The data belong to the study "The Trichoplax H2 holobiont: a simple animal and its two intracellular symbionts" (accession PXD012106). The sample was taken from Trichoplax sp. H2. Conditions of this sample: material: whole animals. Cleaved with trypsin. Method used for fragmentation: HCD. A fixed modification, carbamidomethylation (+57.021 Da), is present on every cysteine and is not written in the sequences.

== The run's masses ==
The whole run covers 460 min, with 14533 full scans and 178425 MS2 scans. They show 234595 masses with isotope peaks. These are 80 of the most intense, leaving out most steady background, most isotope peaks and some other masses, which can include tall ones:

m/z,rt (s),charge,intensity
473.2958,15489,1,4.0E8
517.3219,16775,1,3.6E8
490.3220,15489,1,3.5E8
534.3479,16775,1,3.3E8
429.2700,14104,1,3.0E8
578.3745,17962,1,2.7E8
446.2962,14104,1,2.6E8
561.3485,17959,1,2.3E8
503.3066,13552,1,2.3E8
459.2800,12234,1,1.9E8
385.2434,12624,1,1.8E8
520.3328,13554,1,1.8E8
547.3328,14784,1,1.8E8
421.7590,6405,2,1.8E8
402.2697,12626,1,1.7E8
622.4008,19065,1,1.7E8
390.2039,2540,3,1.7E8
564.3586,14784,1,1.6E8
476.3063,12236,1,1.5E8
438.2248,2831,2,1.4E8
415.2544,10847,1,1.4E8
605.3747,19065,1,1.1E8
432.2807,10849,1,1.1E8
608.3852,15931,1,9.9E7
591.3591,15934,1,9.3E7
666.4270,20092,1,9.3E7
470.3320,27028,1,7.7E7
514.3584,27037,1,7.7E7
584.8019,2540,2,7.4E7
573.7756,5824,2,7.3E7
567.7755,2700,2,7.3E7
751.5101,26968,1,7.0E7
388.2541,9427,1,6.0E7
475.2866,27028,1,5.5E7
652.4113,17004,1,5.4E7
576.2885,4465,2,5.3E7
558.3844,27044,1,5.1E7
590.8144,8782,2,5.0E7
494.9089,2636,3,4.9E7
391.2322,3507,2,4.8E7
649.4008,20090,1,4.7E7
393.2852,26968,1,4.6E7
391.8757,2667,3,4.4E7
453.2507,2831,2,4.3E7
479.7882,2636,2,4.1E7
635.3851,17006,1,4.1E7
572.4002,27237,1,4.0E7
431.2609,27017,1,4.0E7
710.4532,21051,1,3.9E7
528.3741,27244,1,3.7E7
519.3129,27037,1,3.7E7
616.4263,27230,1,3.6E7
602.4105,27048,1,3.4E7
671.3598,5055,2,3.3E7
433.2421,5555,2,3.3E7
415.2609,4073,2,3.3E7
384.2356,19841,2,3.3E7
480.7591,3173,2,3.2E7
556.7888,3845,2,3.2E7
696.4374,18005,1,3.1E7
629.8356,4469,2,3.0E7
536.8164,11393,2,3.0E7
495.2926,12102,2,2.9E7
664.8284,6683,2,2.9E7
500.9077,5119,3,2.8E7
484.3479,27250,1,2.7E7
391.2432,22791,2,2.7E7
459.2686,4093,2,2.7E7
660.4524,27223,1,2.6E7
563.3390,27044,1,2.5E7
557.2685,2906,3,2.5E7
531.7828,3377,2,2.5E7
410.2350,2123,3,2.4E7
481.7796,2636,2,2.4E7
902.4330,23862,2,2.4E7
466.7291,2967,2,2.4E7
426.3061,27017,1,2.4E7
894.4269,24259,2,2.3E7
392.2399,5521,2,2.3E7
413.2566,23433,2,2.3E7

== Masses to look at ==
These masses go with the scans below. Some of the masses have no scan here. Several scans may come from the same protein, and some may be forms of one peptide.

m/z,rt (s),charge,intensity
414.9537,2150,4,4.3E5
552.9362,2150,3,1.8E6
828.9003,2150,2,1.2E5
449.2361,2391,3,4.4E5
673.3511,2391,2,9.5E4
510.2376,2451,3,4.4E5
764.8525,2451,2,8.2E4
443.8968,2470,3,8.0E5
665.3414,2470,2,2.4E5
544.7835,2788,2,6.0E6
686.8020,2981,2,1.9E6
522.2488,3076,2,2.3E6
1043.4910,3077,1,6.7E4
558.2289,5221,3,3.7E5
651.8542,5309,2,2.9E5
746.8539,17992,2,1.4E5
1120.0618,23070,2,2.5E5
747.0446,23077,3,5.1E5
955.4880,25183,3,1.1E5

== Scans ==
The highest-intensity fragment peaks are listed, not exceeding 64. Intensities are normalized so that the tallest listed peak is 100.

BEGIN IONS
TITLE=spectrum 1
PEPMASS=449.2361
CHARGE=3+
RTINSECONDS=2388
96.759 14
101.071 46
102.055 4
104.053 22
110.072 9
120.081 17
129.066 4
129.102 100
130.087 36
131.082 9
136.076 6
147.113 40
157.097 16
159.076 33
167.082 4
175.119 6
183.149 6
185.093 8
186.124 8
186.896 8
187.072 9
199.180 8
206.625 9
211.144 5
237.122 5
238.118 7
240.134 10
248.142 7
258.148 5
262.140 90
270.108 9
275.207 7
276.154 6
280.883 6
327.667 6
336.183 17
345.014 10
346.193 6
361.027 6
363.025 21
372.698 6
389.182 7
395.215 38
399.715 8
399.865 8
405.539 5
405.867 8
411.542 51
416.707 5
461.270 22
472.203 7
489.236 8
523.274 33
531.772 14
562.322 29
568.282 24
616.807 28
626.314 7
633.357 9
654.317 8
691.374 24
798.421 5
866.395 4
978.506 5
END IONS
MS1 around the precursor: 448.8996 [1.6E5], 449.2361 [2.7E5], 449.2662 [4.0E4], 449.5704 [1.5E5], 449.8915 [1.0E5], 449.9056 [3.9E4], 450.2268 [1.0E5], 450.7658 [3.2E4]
ID: IPSASEQATGKEK
Probability: 99%
Protein: Cytochrome c oxidase subunit 5B, mitochondrial (TRIADDRAFT_64068, B3S274, Trichoplax adhaerens)
Peak assignments: 147.11 is y1+ +K; 276.15 is y2+ +E; 461.27 is y4+ +GK; 562.32 is y5+ +T; 633.36 is y6+ +A; 568.28 is y11++; 616.81 is y12++ +P; 411.54 is y12+++; 211.14 is b2+ +IP; 129.10 is y1-H2O+; 130.09 is y1-NH3+; 258.15 is y2-H2O+; 372.70 is y7-NH3++; 183.15 is a2+; 472.20 is PSASE internal; 101.07 is imm. Q; 102.06 is imm. E

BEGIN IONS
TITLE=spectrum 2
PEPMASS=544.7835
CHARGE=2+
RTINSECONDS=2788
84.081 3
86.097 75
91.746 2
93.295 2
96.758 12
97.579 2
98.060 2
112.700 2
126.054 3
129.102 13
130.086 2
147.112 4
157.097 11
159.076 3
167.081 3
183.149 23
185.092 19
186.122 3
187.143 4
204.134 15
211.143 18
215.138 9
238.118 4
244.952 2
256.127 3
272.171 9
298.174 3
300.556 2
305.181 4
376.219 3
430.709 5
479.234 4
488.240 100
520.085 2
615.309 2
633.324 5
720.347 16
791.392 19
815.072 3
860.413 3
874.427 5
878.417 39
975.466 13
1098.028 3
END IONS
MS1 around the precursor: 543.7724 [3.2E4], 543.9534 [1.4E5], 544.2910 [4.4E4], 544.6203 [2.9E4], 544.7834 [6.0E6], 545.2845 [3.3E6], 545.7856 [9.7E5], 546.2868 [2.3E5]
Relative to scan 1, this peptide measures about 257.13 Da lighter. Recurring here: scan 1's b2+ and y1+. Moved by the same mass, divided by the ion's charge: that scan's y4+ to 204.13 (y2+ here), y5+ to 305.18 (y3+ here), y6+ to 376.22 (y4+ here), y12++ to 488.24 (y10++ here).
ID: IPSASEQATGK
Probability: 99%
Protein: Cytochrome c oxidase subunit 5B, mitochondrial (TRIADDRAFT_64068, B3S274, Trichoplax adhaerens)
Peak assignments: 147.11 is y1+ +K; 204.13 is y2+ +G; 305.18 is y3+ +T; 376.22 is y4+ +A; 633.32 is y6+ +EQ; 720.35 is y7+ +S; 791.39 is y8+ +A; 878.42 is y9+ +S; 975.47 is y10+ +P; 488.24 is y10++; 211.14 is b2+ +IP; 298.17 is b3+ +S; 129.10 is y1-H2O+; 130.09 is y1-NH3+; 186.12 is y2-H2O+; 615.31 is y6-H2O+; 860.41 is y9-H2O+; 430.71 is y9-H2O++; 479.23 is y10-H2O++; 183.15 is a2+; 157.10 is PS-CO internal; 159.08 is SA internal; 167.08 is PS-H2O internal; 185.09 is PS internal; 238.12 is PSA-H2O internal; 256.13 is PSA internal; 84.08 is imm. K-NH3; 86.10 is imm. L/I

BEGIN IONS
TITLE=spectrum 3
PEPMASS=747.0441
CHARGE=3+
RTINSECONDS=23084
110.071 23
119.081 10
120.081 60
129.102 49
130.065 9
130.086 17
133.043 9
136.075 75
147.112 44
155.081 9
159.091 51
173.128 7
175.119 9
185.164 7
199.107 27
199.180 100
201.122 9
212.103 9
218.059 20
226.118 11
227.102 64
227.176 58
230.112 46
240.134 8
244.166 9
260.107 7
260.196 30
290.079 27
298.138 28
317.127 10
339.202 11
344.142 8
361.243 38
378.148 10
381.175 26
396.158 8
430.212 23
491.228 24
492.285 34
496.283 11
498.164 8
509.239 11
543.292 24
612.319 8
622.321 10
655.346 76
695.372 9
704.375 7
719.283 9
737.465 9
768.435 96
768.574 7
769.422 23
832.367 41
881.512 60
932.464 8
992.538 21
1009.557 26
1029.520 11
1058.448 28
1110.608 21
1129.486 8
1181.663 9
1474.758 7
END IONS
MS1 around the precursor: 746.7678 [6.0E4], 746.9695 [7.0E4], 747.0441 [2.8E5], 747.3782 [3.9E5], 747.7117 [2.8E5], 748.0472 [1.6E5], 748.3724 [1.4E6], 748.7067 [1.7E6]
ID: ILGCVCEPEATQIIYMTLK
Probability: 99%
Protein: Cytochrome c oxidase subunit 5B, mitochondrial (TRIADDRAFT_64068, B3S274, Trichoplax adhaerens)
Peak assignments: 147.11 is y1+ +K; 260.20 is y2+ +L; 361.24 is y3+ +T; 492.29 is y4+ +M; 655.35 is y5+ +Y; 768.44 is y6+ +I; 881.51 is y7+ +I; 1009.56 is y8+ +Q; 1110.61 is y9+ +T; 1181.66 is y10+ +A; 704.38 is y12++ +PE; 227.18 is b2+ +IL; 543.29 is b5+ +GCV; 832.37 is b7+ +CE; 1058.45 is b9+ +PE; 1129.49 is b10+ +A; 129.10 is y1-H2O+; 130.09 is y1-NH3+; 992.54 is y8-NH3+; 496.28 is y8-H2O++; 695.37 is y12-H2O++; 199.18 is a2+; 199.11 is EP-CO internal; 212.10 is TQ-H2O internal; 218.06 is GC internal; 227.10 is EP internal; 230.11 is TQ internal; 260.11 is CV internal; 290.08 is CE internal; 298.14 is PEA internal; 317.13 is GCV internal; 378.15 is YMT-H2O internal; 396.16 is YMT internal; 430.21 is LGCV internal; 509.24 is IYMT internal; 133.04 is imm. C(cam); 136.08 is imm. Y

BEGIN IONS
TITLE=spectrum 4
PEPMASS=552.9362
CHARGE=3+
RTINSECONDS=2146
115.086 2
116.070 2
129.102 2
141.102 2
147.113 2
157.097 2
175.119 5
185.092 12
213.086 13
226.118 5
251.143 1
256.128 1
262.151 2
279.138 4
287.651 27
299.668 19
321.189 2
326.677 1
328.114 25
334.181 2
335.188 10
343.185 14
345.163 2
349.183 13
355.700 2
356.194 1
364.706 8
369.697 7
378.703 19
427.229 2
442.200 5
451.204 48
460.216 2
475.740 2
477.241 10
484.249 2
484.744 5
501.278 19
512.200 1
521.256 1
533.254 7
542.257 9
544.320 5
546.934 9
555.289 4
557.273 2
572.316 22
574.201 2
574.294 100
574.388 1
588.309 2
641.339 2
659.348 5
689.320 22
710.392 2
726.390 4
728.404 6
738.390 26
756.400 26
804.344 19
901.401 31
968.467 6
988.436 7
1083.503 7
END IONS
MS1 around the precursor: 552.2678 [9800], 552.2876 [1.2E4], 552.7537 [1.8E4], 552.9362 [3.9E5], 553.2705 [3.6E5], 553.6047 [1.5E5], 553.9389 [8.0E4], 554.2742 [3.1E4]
ID: KRTDAPSPDDPQSSR
Probability: 99%
Protein: Calnexin (TRIADDRAFT_50321, B3RYH9, Trichoplax adhaerens)
Peak assignments: 175.12 is y1+ +R; 262.15 is y2+ +S; 349.18 is y3+ +S; 477.24 is y4+ +Q; 574.29 is y5+ +P; 287.65 is y5++; 689.32 is y6+ +D; 345.16 is y6++; 804.34 is y7+ +D; 901.40 is y8+ +P; 451.20 is y8++; 988.44 is y9+ +S; 501.28 is b4+; 251.14 is b4++; 572.32 is b5+ +A; 335.19 is b6++ +P; 756.40 is b7+ +S; 378.70 is b7++; 427.23 is b8++ +P; 484.74 is b9++ +D; 1083.50 is b10+ +D; 542.26 is b10++; 460.22 is y4-NH3+; 557.27 is y5-NH3+; 279.14 is y5-NH3++; 442.20 is y8-H2O++; 484.25 is b4-NH3+; 555.29 is b5-NH3+; 326.68 is b6-NH3++; 738.39 is b7-H2O+; 369.70 is b7-H2O++; 475.74 is b9-H2O++; 533.25 is b10-H2O++; 544.32 is a5+; 728.40 is a7+; 546.93 is precursor-H2O+++; 157.10 is PS-CO internal; 185.09 is PS internal; 213.09 is PD internal; 226.12 is PQ internal; 256.13 is APS internal; 328.11 is PDD internal; 512.20 is PSPDD internal

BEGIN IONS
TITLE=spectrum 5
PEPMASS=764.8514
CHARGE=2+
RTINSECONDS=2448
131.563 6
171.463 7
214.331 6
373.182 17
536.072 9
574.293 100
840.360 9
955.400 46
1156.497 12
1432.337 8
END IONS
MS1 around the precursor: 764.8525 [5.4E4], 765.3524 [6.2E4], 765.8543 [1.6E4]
Against scan 4, the neutral mass is about 128.10 Da lighter. Recurring here: that scan's y5+. Moved by the same mass: scan 4's b4+ to 373.18 (b3+ here), b10+ to 955.40 (b9+ here).
ID: RTDAPSPDDPQSSR
Probability: 60%
Runners-up: other [40%]
Protein: Calnexin (TRIADDRAFT_50321, B3RYH9, Trichoplax adhaerens), if the peptide is right
Peak assignments: 574.29 is y5+; 373.18 is b3+ +RTD; 955.40 is b9+

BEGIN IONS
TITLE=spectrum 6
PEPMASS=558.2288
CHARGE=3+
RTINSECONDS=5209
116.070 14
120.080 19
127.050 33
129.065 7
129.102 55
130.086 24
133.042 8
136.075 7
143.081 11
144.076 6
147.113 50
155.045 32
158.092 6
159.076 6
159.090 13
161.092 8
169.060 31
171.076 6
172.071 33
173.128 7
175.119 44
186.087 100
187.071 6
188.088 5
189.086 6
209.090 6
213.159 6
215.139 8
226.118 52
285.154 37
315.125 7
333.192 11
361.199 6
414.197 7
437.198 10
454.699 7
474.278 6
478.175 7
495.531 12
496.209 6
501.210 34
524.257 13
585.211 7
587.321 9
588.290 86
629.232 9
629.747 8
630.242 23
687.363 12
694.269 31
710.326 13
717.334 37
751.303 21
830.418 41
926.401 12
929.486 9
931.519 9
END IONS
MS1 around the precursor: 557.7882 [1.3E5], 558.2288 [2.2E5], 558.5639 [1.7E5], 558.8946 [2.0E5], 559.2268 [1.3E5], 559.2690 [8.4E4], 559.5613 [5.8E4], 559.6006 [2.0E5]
ID: GNPQQCDCGHWWK
Probability: 90%
Protein: Cytochrome c oxidase subunit 5B, mitochondrial (TRIADDRAFT_64068, B3S274, Trichoplax adhaerens)
Peak assignments: 147.11 is y1+ +K; 333.19 is y2+ +W; 437.20 is y6++; 751.30 is y11++; 501.21 is y11+++; 172.07 is b2+ +GN; 129.10 is y1-H2O+; 130.09 is y1-NH3+; 629.75 is y9-H2O++; 630.24 is y9-NH3++; 694.27 is y10-NH3++; 155.05 is b2-NH3+; 144.08 is a2+; 629.23 is PQQCD internal; 133.04 is imm. C(cam); 159.09 is imm. W

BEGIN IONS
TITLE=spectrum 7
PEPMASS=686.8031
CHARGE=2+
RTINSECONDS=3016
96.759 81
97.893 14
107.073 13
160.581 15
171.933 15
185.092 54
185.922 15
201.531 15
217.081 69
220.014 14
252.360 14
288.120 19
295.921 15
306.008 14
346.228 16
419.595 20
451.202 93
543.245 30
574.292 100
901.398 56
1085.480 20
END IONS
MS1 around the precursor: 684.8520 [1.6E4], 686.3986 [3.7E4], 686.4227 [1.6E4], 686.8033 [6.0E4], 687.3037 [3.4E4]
Against scan 4, this peptide measures about 284.20 Da lighter. Shared peaks include that scan's y5+, y8+ and y8++. Moved by the same mass: scan 4's b4+ to 217.08 (b2+ here), b5+ to 288.12 (b3+ here).
ID: TDAPSPDDPQSSR
Probability: 90%
Protein: Calnexin (TRIADDRAFT_50321, B3RYH9, Trichoplax adhaerens)
Peak assignments: 574.29 is y5+; 901.40 is y8+ +PDD; 451.20 is y8++; 1085.48 is y10+ +PS; 543.25 is y10++; 217.08 is b2+ +TD; 288.12 is b3+ +A; 185.09 is PS internal

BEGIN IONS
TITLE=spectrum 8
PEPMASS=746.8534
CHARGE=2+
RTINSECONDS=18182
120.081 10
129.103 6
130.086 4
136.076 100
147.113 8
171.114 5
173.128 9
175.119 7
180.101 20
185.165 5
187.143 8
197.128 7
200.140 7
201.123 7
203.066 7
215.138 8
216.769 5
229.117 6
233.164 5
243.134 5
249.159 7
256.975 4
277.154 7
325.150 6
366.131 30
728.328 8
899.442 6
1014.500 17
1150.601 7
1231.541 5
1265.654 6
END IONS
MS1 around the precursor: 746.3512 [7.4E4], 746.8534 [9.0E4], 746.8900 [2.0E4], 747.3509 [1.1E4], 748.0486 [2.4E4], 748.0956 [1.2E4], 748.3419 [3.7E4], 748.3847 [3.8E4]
ID: unidentified

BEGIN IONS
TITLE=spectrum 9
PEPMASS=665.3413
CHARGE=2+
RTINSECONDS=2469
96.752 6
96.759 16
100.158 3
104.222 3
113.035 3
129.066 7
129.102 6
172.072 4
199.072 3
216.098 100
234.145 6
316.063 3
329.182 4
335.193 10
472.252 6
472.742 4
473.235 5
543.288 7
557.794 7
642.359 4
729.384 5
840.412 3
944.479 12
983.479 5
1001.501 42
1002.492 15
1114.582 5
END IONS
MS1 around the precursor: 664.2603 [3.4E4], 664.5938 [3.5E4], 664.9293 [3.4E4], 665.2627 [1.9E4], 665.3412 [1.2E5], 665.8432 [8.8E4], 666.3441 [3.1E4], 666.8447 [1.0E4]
ID: TNIGSQSVAHTSK
Probability: 99%
Protein: G-protein coupled receptors family 2 profile 2 domain-containing protein (TRIADDRAFT_57516, B3RZN3, Trichoplax adhaerens)
Peak assignments: 234.15 is y2+ +SK; 335.19 is y3+ +T; 472.25 is y4+ +H; 543.29 is y5+ +A; 642.36 is y6+ +V; 729.38 is y7+ +S; 944.48 is y9+ +SQ; 472.74 is y9++; 1001.50 is y10+ +G; 1114.58 is y11+ +I; 557.79 is y11++; 216.10 is b2+ +TN; 329.18 is b3+ +I; 473.24 is b5+ +GS; 129.10 is y1-H2O+; 199.07 is b2-NH3+; 840.41 is b9-H2O+

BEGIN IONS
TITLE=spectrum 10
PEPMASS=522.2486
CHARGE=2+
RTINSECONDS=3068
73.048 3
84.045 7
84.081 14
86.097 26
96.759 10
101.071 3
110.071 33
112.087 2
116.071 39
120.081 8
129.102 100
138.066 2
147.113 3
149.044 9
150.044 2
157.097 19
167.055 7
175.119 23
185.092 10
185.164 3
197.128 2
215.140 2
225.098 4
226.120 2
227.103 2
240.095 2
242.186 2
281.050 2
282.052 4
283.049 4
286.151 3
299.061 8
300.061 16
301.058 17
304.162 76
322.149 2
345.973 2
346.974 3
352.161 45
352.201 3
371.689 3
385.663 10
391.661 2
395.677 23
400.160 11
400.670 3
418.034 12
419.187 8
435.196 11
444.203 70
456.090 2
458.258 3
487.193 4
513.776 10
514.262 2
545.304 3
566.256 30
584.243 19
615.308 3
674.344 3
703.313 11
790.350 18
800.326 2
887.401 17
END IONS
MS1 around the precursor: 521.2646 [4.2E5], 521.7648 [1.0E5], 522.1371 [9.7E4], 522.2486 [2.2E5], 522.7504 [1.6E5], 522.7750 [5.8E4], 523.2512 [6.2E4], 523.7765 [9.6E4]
ID: GVPSHFDER
Probability: 99%
Protein: Cytochrome c oxidase subunit 5B, mitochondrial (TRIADDRAFT_64068, B3S274, Trichoplax adhaerens)
Peak assignments: 175.12 is y1+ +R; 304.16 is y2+ +E; 419.19 is y3+ +D; 566.26 is y4+ +F; 703.31 is y5+ +H; 352.16 is y5++; 790.35 is y6+ +S; 395.68 is y6++; 887.40 is y7+ +P; 444.20 is y7++; 157.10 is b2+ +GV; 435.20 is b8++; 286.15 is y2-H2O+; 129.10 is a2+; 185.09 is PS internal; 197.13 is VP internal; 225.10 is SH internal; 322.15 is PSH internal; 400.16 is HFD internal; 487.19 is SHFD internal; 584.24 is PSHFD internal; 84.05 is imm. E-H2O; 110.07 is imm. H; 112.09 is imm. R-NH3; 120.08 is imm. F

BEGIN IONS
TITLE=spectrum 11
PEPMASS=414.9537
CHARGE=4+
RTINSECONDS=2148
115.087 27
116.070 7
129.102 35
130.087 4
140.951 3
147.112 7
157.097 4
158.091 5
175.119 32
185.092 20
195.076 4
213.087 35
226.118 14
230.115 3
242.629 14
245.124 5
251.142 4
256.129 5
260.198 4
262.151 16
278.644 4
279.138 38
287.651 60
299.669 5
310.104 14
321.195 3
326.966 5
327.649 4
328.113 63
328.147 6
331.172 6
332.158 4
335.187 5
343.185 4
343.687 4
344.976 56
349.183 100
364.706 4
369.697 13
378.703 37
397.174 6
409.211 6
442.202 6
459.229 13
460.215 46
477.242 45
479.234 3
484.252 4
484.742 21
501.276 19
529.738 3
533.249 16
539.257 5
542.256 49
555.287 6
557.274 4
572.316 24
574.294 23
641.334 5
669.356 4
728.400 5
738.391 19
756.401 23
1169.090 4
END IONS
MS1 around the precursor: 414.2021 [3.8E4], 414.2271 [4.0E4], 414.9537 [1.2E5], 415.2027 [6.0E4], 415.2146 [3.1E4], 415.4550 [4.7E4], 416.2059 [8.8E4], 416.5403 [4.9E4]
Same neutral mass as scan 4, in a different charge state and at about the same time. The peaks in common include that scan's b9++, b10++, y1+, y2+, y3+, y4+, y5+ and y5++.
ID: KRTDAPSPDDPQSSR
Probability: 99%
Protein: Calnexin (TRIADDRAFT_50321, B3RYH9, Trichoplax adhaerens)
Peak assignments: 175.12 is y1+ +R; 262.15 is y2+ +S; 349.18 is y3+ +S; 477.24 is y4+ +Q; 574.29 is y5+ +P; 287.65 is y5++; 501.28 is b4+; 251.14 is b4++; 572.32 is b5+ +A; 335.19 is b6++ +P; 756.40 is b7+ +S; 378.70 is b7++; 484.74 is b9++ +PD; 542.26 is b10++ +D; 158.09 is y1-NH3+; 245.12 is y2-NH3+; 331.17 is y3-H2O+; 332.16 is y3-NH3+; 459.23 is y4-H2O+; 460.22 is y4-NH3+; 278.64 is y5-H2O++; 279.14 is y5-NH3++; 442.20 is y8-H2O++; 484.25 is b4-NH3+; 242.63 is b4-NH3++; 555.29 is b5-NH3+; 738.39 is b7-H2O+; 369.70 is b7-H2O++; 533.25 is b10-H2O++; 728.40 is a7+; 157.10 is PS-CO internal; 185.09 is PS internal; 213.09 is PD internal; 226.12 is PQ internal; 256.13 is APS internal; 328.11 is PDD internal; 397.17 is PSPD internal

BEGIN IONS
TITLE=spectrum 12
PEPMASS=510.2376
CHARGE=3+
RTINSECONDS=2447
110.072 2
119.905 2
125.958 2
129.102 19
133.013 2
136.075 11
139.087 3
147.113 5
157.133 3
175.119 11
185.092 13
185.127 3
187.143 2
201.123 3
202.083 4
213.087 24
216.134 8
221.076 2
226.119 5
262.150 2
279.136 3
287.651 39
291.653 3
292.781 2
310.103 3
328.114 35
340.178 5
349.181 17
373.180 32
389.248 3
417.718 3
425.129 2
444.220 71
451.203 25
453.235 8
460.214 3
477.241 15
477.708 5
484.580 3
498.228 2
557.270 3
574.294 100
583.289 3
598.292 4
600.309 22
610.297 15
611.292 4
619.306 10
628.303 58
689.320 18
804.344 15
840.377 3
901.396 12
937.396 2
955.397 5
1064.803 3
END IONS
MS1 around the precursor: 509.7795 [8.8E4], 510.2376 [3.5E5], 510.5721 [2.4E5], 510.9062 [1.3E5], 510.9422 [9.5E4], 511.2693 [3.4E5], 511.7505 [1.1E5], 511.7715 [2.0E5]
Against scan 11, this peptide measures about 128.09 Da lighter. Recurring here: that scan's y1+, y2+, y3+, y4+, y5+ and y5++. Moved by the same mass: scan 11's b4+ to 373.18 (b3+ here), b5+ to 444.22 (b4+ here), b7+ to 628.30 (b6+ here).
ID: RTDAPSPDDPQSSR
Probability: 99%
Protein: Calnexin (TRIADDRAFT_50321, B3RYH9, Trichoplax adhaerens)
Peak assignments: 175.12 is y1+ +R; 262.15 is y2+ +S; 349.18 is y3+ +S; 477.24 is y4+ +Q; 574.29 is y5+ +P; 287.65 is y5++; 689.32 is y6+ +D; 804.34 is y7+ +D; 901.40 is y8+ +P; 451.20 is y8++; 373.18 is b3+ +RTD; 444.22 is b4+ +A; 628.30 is b6+ +PS; 840.38 is b8+ +PD; 955.40 is b9+ +D; 460.21 is y4-NH3+; 557.27 is y5-NH3+; 279.14 is y5-NH3++; 610.30 is b6-H2O+; 937.40 is b9-H2O+; 600.31 is a6+; 185.09 is PS internal; 213.09 is PD internal; 226.12 is PQ internal; 328.11 is PDD internal

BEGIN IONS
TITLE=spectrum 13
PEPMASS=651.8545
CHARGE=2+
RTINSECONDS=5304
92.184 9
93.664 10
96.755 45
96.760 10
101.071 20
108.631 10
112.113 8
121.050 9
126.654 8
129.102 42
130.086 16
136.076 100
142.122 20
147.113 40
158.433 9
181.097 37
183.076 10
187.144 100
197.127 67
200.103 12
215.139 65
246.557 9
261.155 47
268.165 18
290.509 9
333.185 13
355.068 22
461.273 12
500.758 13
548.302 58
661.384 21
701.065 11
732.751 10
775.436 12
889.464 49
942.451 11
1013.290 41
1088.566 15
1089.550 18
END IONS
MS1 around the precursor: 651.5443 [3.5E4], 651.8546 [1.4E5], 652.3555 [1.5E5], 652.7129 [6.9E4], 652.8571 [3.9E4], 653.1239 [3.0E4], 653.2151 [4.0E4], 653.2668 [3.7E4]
ID: LTAQNNISSLNK
Probability: 99%
Protein: G-protein-signaling modulator 2 (TRIADDRAFT_21483, B3RND5, Trichoplax adhaerens)
Peak assignments: 147.11 is y1+ +K; 261.16 is y2+ +N; 461.27 is y4+ +SL; 548.30 is y5+ +S; 661.38 is y6+ +I; 775.44 is y7+ +N; 889.46 is y8+ +N; 1088.57 is y10+ +AQ; 215.14 is b2+ +LT; 129.10 is y1-H2O+; 130.09 is y1-NH3+; 500.76 is y9-NH3++; 197.13 is b2-H2O+; 268.17 is b3-H2O+; 187.14 is a2+; 200.10 is AQ internal; 101.07 is imm. Q

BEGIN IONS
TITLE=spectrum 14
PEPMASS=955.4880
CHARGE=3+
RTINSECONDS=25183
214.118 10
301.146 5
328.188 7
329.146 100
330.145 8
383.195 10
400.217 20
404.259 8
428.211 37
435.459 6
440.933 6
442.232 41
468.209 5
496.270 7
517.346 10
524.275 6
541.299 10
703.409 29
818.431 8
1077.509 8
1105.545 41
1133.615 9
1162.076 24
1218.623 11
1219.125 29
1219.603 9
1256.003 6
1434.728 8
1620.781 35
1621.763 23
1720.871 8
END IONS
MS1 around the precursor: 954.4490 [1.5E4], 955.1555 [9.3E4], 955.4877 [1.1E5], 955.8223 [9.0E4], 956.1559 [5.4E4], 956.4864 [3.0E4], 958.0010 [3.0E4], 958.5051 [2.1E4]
ID: unassigned

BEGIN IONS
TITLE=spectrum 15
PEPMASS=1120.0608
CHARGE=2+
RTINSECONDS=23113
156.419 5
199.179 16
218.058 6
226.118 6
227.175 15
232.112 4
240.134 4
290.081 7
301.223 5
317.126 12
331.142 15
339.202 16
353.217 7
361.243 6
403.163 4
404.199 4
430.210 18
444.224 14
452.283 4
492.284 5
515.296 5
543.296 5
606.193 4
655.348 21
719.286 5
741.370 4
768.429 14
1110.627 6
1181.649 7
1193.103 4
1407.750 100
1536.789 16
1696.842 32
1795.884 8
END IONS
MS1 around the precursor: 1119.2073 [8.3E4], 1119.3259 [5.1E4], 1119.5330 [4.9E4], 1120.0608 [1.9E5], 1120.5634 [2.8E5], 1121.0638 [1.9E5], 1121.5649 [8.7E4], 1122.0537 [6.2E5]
Same neutral mass as scan 3, at another charge and at about the same time. The peaks in common include that scan's b2+, b5+, y3+, y4+, y5+, y6+, y9+ and y10+.
ID: ILGCVCEPEATQIIYMTLK
Probability: 99%
Protein: Cytochrome c oxidase subunit 5B, mitochondrial (TRIADDRAFT_64068, B3S274, Trichoplax adhaerens)
Peak assignments: 361.24 is y3+ +TLK; 492.28 is y4+ +M; 655.35 is y5+ +Y; 768.43 is y6+ +I; 1110.63 is y9+ +TQI; 1181.65 is y10+ +A; 1407.75 is y12+ +PE; 1536.79 is y13+ +E; 1696.84 is y14+ +C; 1795.88 is y15+ +V; 227.18 is b2+ +IL; 444.22 is b4+ +GC; 543.30 is b5+ +V; 199.18 is a2+; 515.30 is a5+; 218.06 is GC internal; 290.08 is CE internal; 317.13 is GCV internal; 331.14 is LGC internal; 430.21 is LGCV internal

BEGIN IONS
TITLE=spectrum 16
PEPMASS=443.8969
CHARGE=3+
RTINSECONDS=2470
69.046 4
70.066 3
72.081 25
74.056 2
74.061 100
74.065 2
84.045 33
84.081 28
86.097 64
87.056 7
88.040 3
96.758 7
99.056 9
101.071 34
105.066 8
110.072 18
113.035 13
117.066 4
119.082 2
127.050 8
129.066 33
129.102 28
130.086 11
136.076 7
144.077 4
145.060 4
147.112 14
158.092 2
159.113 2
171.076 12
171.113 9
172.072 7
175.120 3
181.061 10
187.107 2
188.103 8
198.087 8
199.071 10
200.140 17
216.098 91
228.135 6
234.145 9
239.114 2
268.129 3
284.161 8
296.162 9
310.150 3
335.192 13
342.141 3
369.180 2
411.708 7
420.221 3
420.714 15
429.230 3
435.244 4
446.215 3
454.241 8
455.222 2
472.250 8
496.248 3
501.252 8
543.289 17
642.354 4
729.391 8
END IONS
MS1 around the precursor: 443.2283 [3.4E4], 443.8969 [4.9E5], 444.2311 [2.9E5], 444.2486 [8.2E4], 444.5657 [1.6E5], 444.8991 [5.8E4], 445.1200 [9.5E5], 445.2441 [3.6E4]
The same neutral mass as scan 9, at another charge and at about the same time. Shared peaks include that scan's b2+, y2+, y3+, y4+, y5+, y6+ and y7+.
ID: TNIGSQSVAHTSK
Probability: 99%
Protein: G-protein coupled receptors family 2 profile 2 domain-containing protein (TRIADDRAFT_57516, B3RZN3, Trichoplax adhaerens)
Peak assignments: 147.11 is y1+ +K; 74.06 is y1++; 234.15 is y2+ +S; 335.19 is y3+ +T; 472.25 is y4+ +H; 543.29 is y5+ +A; 642.35 is y6+ +V; 729.39 is y7+ +S; 429.23 is y8++ +Q; 501.25 is y10++ +GS; 216.10 is b2+ +TN; 129.10 is y1-H2O+; 130.09 is y1-NH3+; 454.24 is y4-H2O+; 420.22 is y8-H2O++; 420.71 is y8-NH3++; 198.09 is b2-H2O+; 199.07 is b2-NH3+; 369.18 is b4-NH3+; 455.22 is b5-H2O+; 188.10 is a2+; 117.07 is GS-CO internal; 127.05 is GS-H2O internal; 145.06 is GS internal; 159.11 is SV-CO internal; 171.11 is IG internal; 187.11 is SV internal; 200.14 is NI-CO internal; 228.14 is NI internal; 239.11 is HT internal; 310.15 is AHT internal; 72.08 is imm. V; 84.05 is imm. Q-NH3; 84.08 is imm. K-NH3; 86.10 is imm. L/I; 87.06 is imm. N; 101.07 is imm. Q; 110.07 is imm. H

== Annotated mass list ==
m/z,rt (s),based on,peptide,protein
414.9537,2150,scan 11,KRTDAPSPDDPQSSR,Calnexin (B3RYH9)
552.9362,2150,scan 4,KRTDAPSPDDPQSSR,Calnexin (B3RYH9)
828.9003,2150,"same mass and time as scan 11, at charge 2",KRTDAPSPDDPQSSR,Calnexin (B3RYH9)
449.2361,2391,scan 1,IPSASEQATGKEK,"Cytochrome c oxidase subunit 5B, mitochondrial (B3S274)"
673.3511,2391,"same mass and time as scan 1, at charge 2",IPSASEQATGKEK,"Cytochrome c oxidase subunit 5B, mitochondrial (B3S274)"
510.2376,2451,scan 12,RTDAPSPDDPQSSR,Calnexin (B3RYH9)
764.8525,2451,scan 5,RTDAPSPDDPQSSR (uncertain),"Calnexin (B3RYH9), if the peptide is right"
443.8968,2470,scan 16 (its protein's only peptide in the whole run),TNIGSQSVAHTSK,G-protein coupled receptors family 2 profile 2 domain-containing protein (B3RZN3) (rests on one peptide)
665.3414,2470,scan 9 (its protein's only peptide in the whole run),TNIGSQSVAHTSK,G-protein coupled receptors family 2 profile 2 domain-containing protein (B3RZN3) (rests on one peptide)
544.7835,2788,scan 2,IPSASEQATGK,"Cytochrome c oxidase subunit 5B, mitochondrial (B3S274)"
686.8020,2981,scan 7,TDAPSPDDPQSSR,Calnexin (B3RYH9)
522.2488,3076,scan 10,GVPSHFDER,"Cytochrome c oxidase subunit 5B, mitochondrial (B3S274)"
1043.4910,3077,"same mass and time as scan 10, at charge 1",GVPSHFDER,"Cytochrome c oxidase subunit 5B, mitochondrial (B3S274)"
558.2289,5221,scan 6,GNPQQCDCGHWWK,"Cytochrome c oxidase subunit 5B, mitochondrial (B3S274)"
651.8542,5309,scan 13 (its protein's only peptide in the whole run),LTAQNNISSLNK,G-protein-signaling modulator 2 (B3RND5) (rests on one peptide)
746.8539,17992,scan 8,unknown,-
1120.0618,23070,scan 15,ILGCVCEPEATQIIYMTLK,"Cytochrome c oxidase subunit 5B, mitochondrial (B3S274)"
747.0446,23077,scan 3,ILGCVCEPEATQIIYMTLK,"Cytochrome c oxidase subunit 5B, mitochondrial (B3S274)"
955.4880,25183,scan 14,unknown,-

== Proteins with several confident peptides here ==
- Scans 1, 2, 3, 6, 10 and 15: 5 peptides of Cytochrome c oxidase subunit 5B, mitochondrial (TRIADDRAFT_64068, B3S274, Trichoplax adhaerens). These scans cover residues 59-71, 102-129 and 131-143 of its 148 residues.
- Scans 4, 7, 11 and 12: 3 peptides of Calnexin (TRIADDRAFT_50321, B3RYH9, Trichoplax adhaerens). These scans cover residues 419-433 of its 453 residues. Scan 5 may belong here too.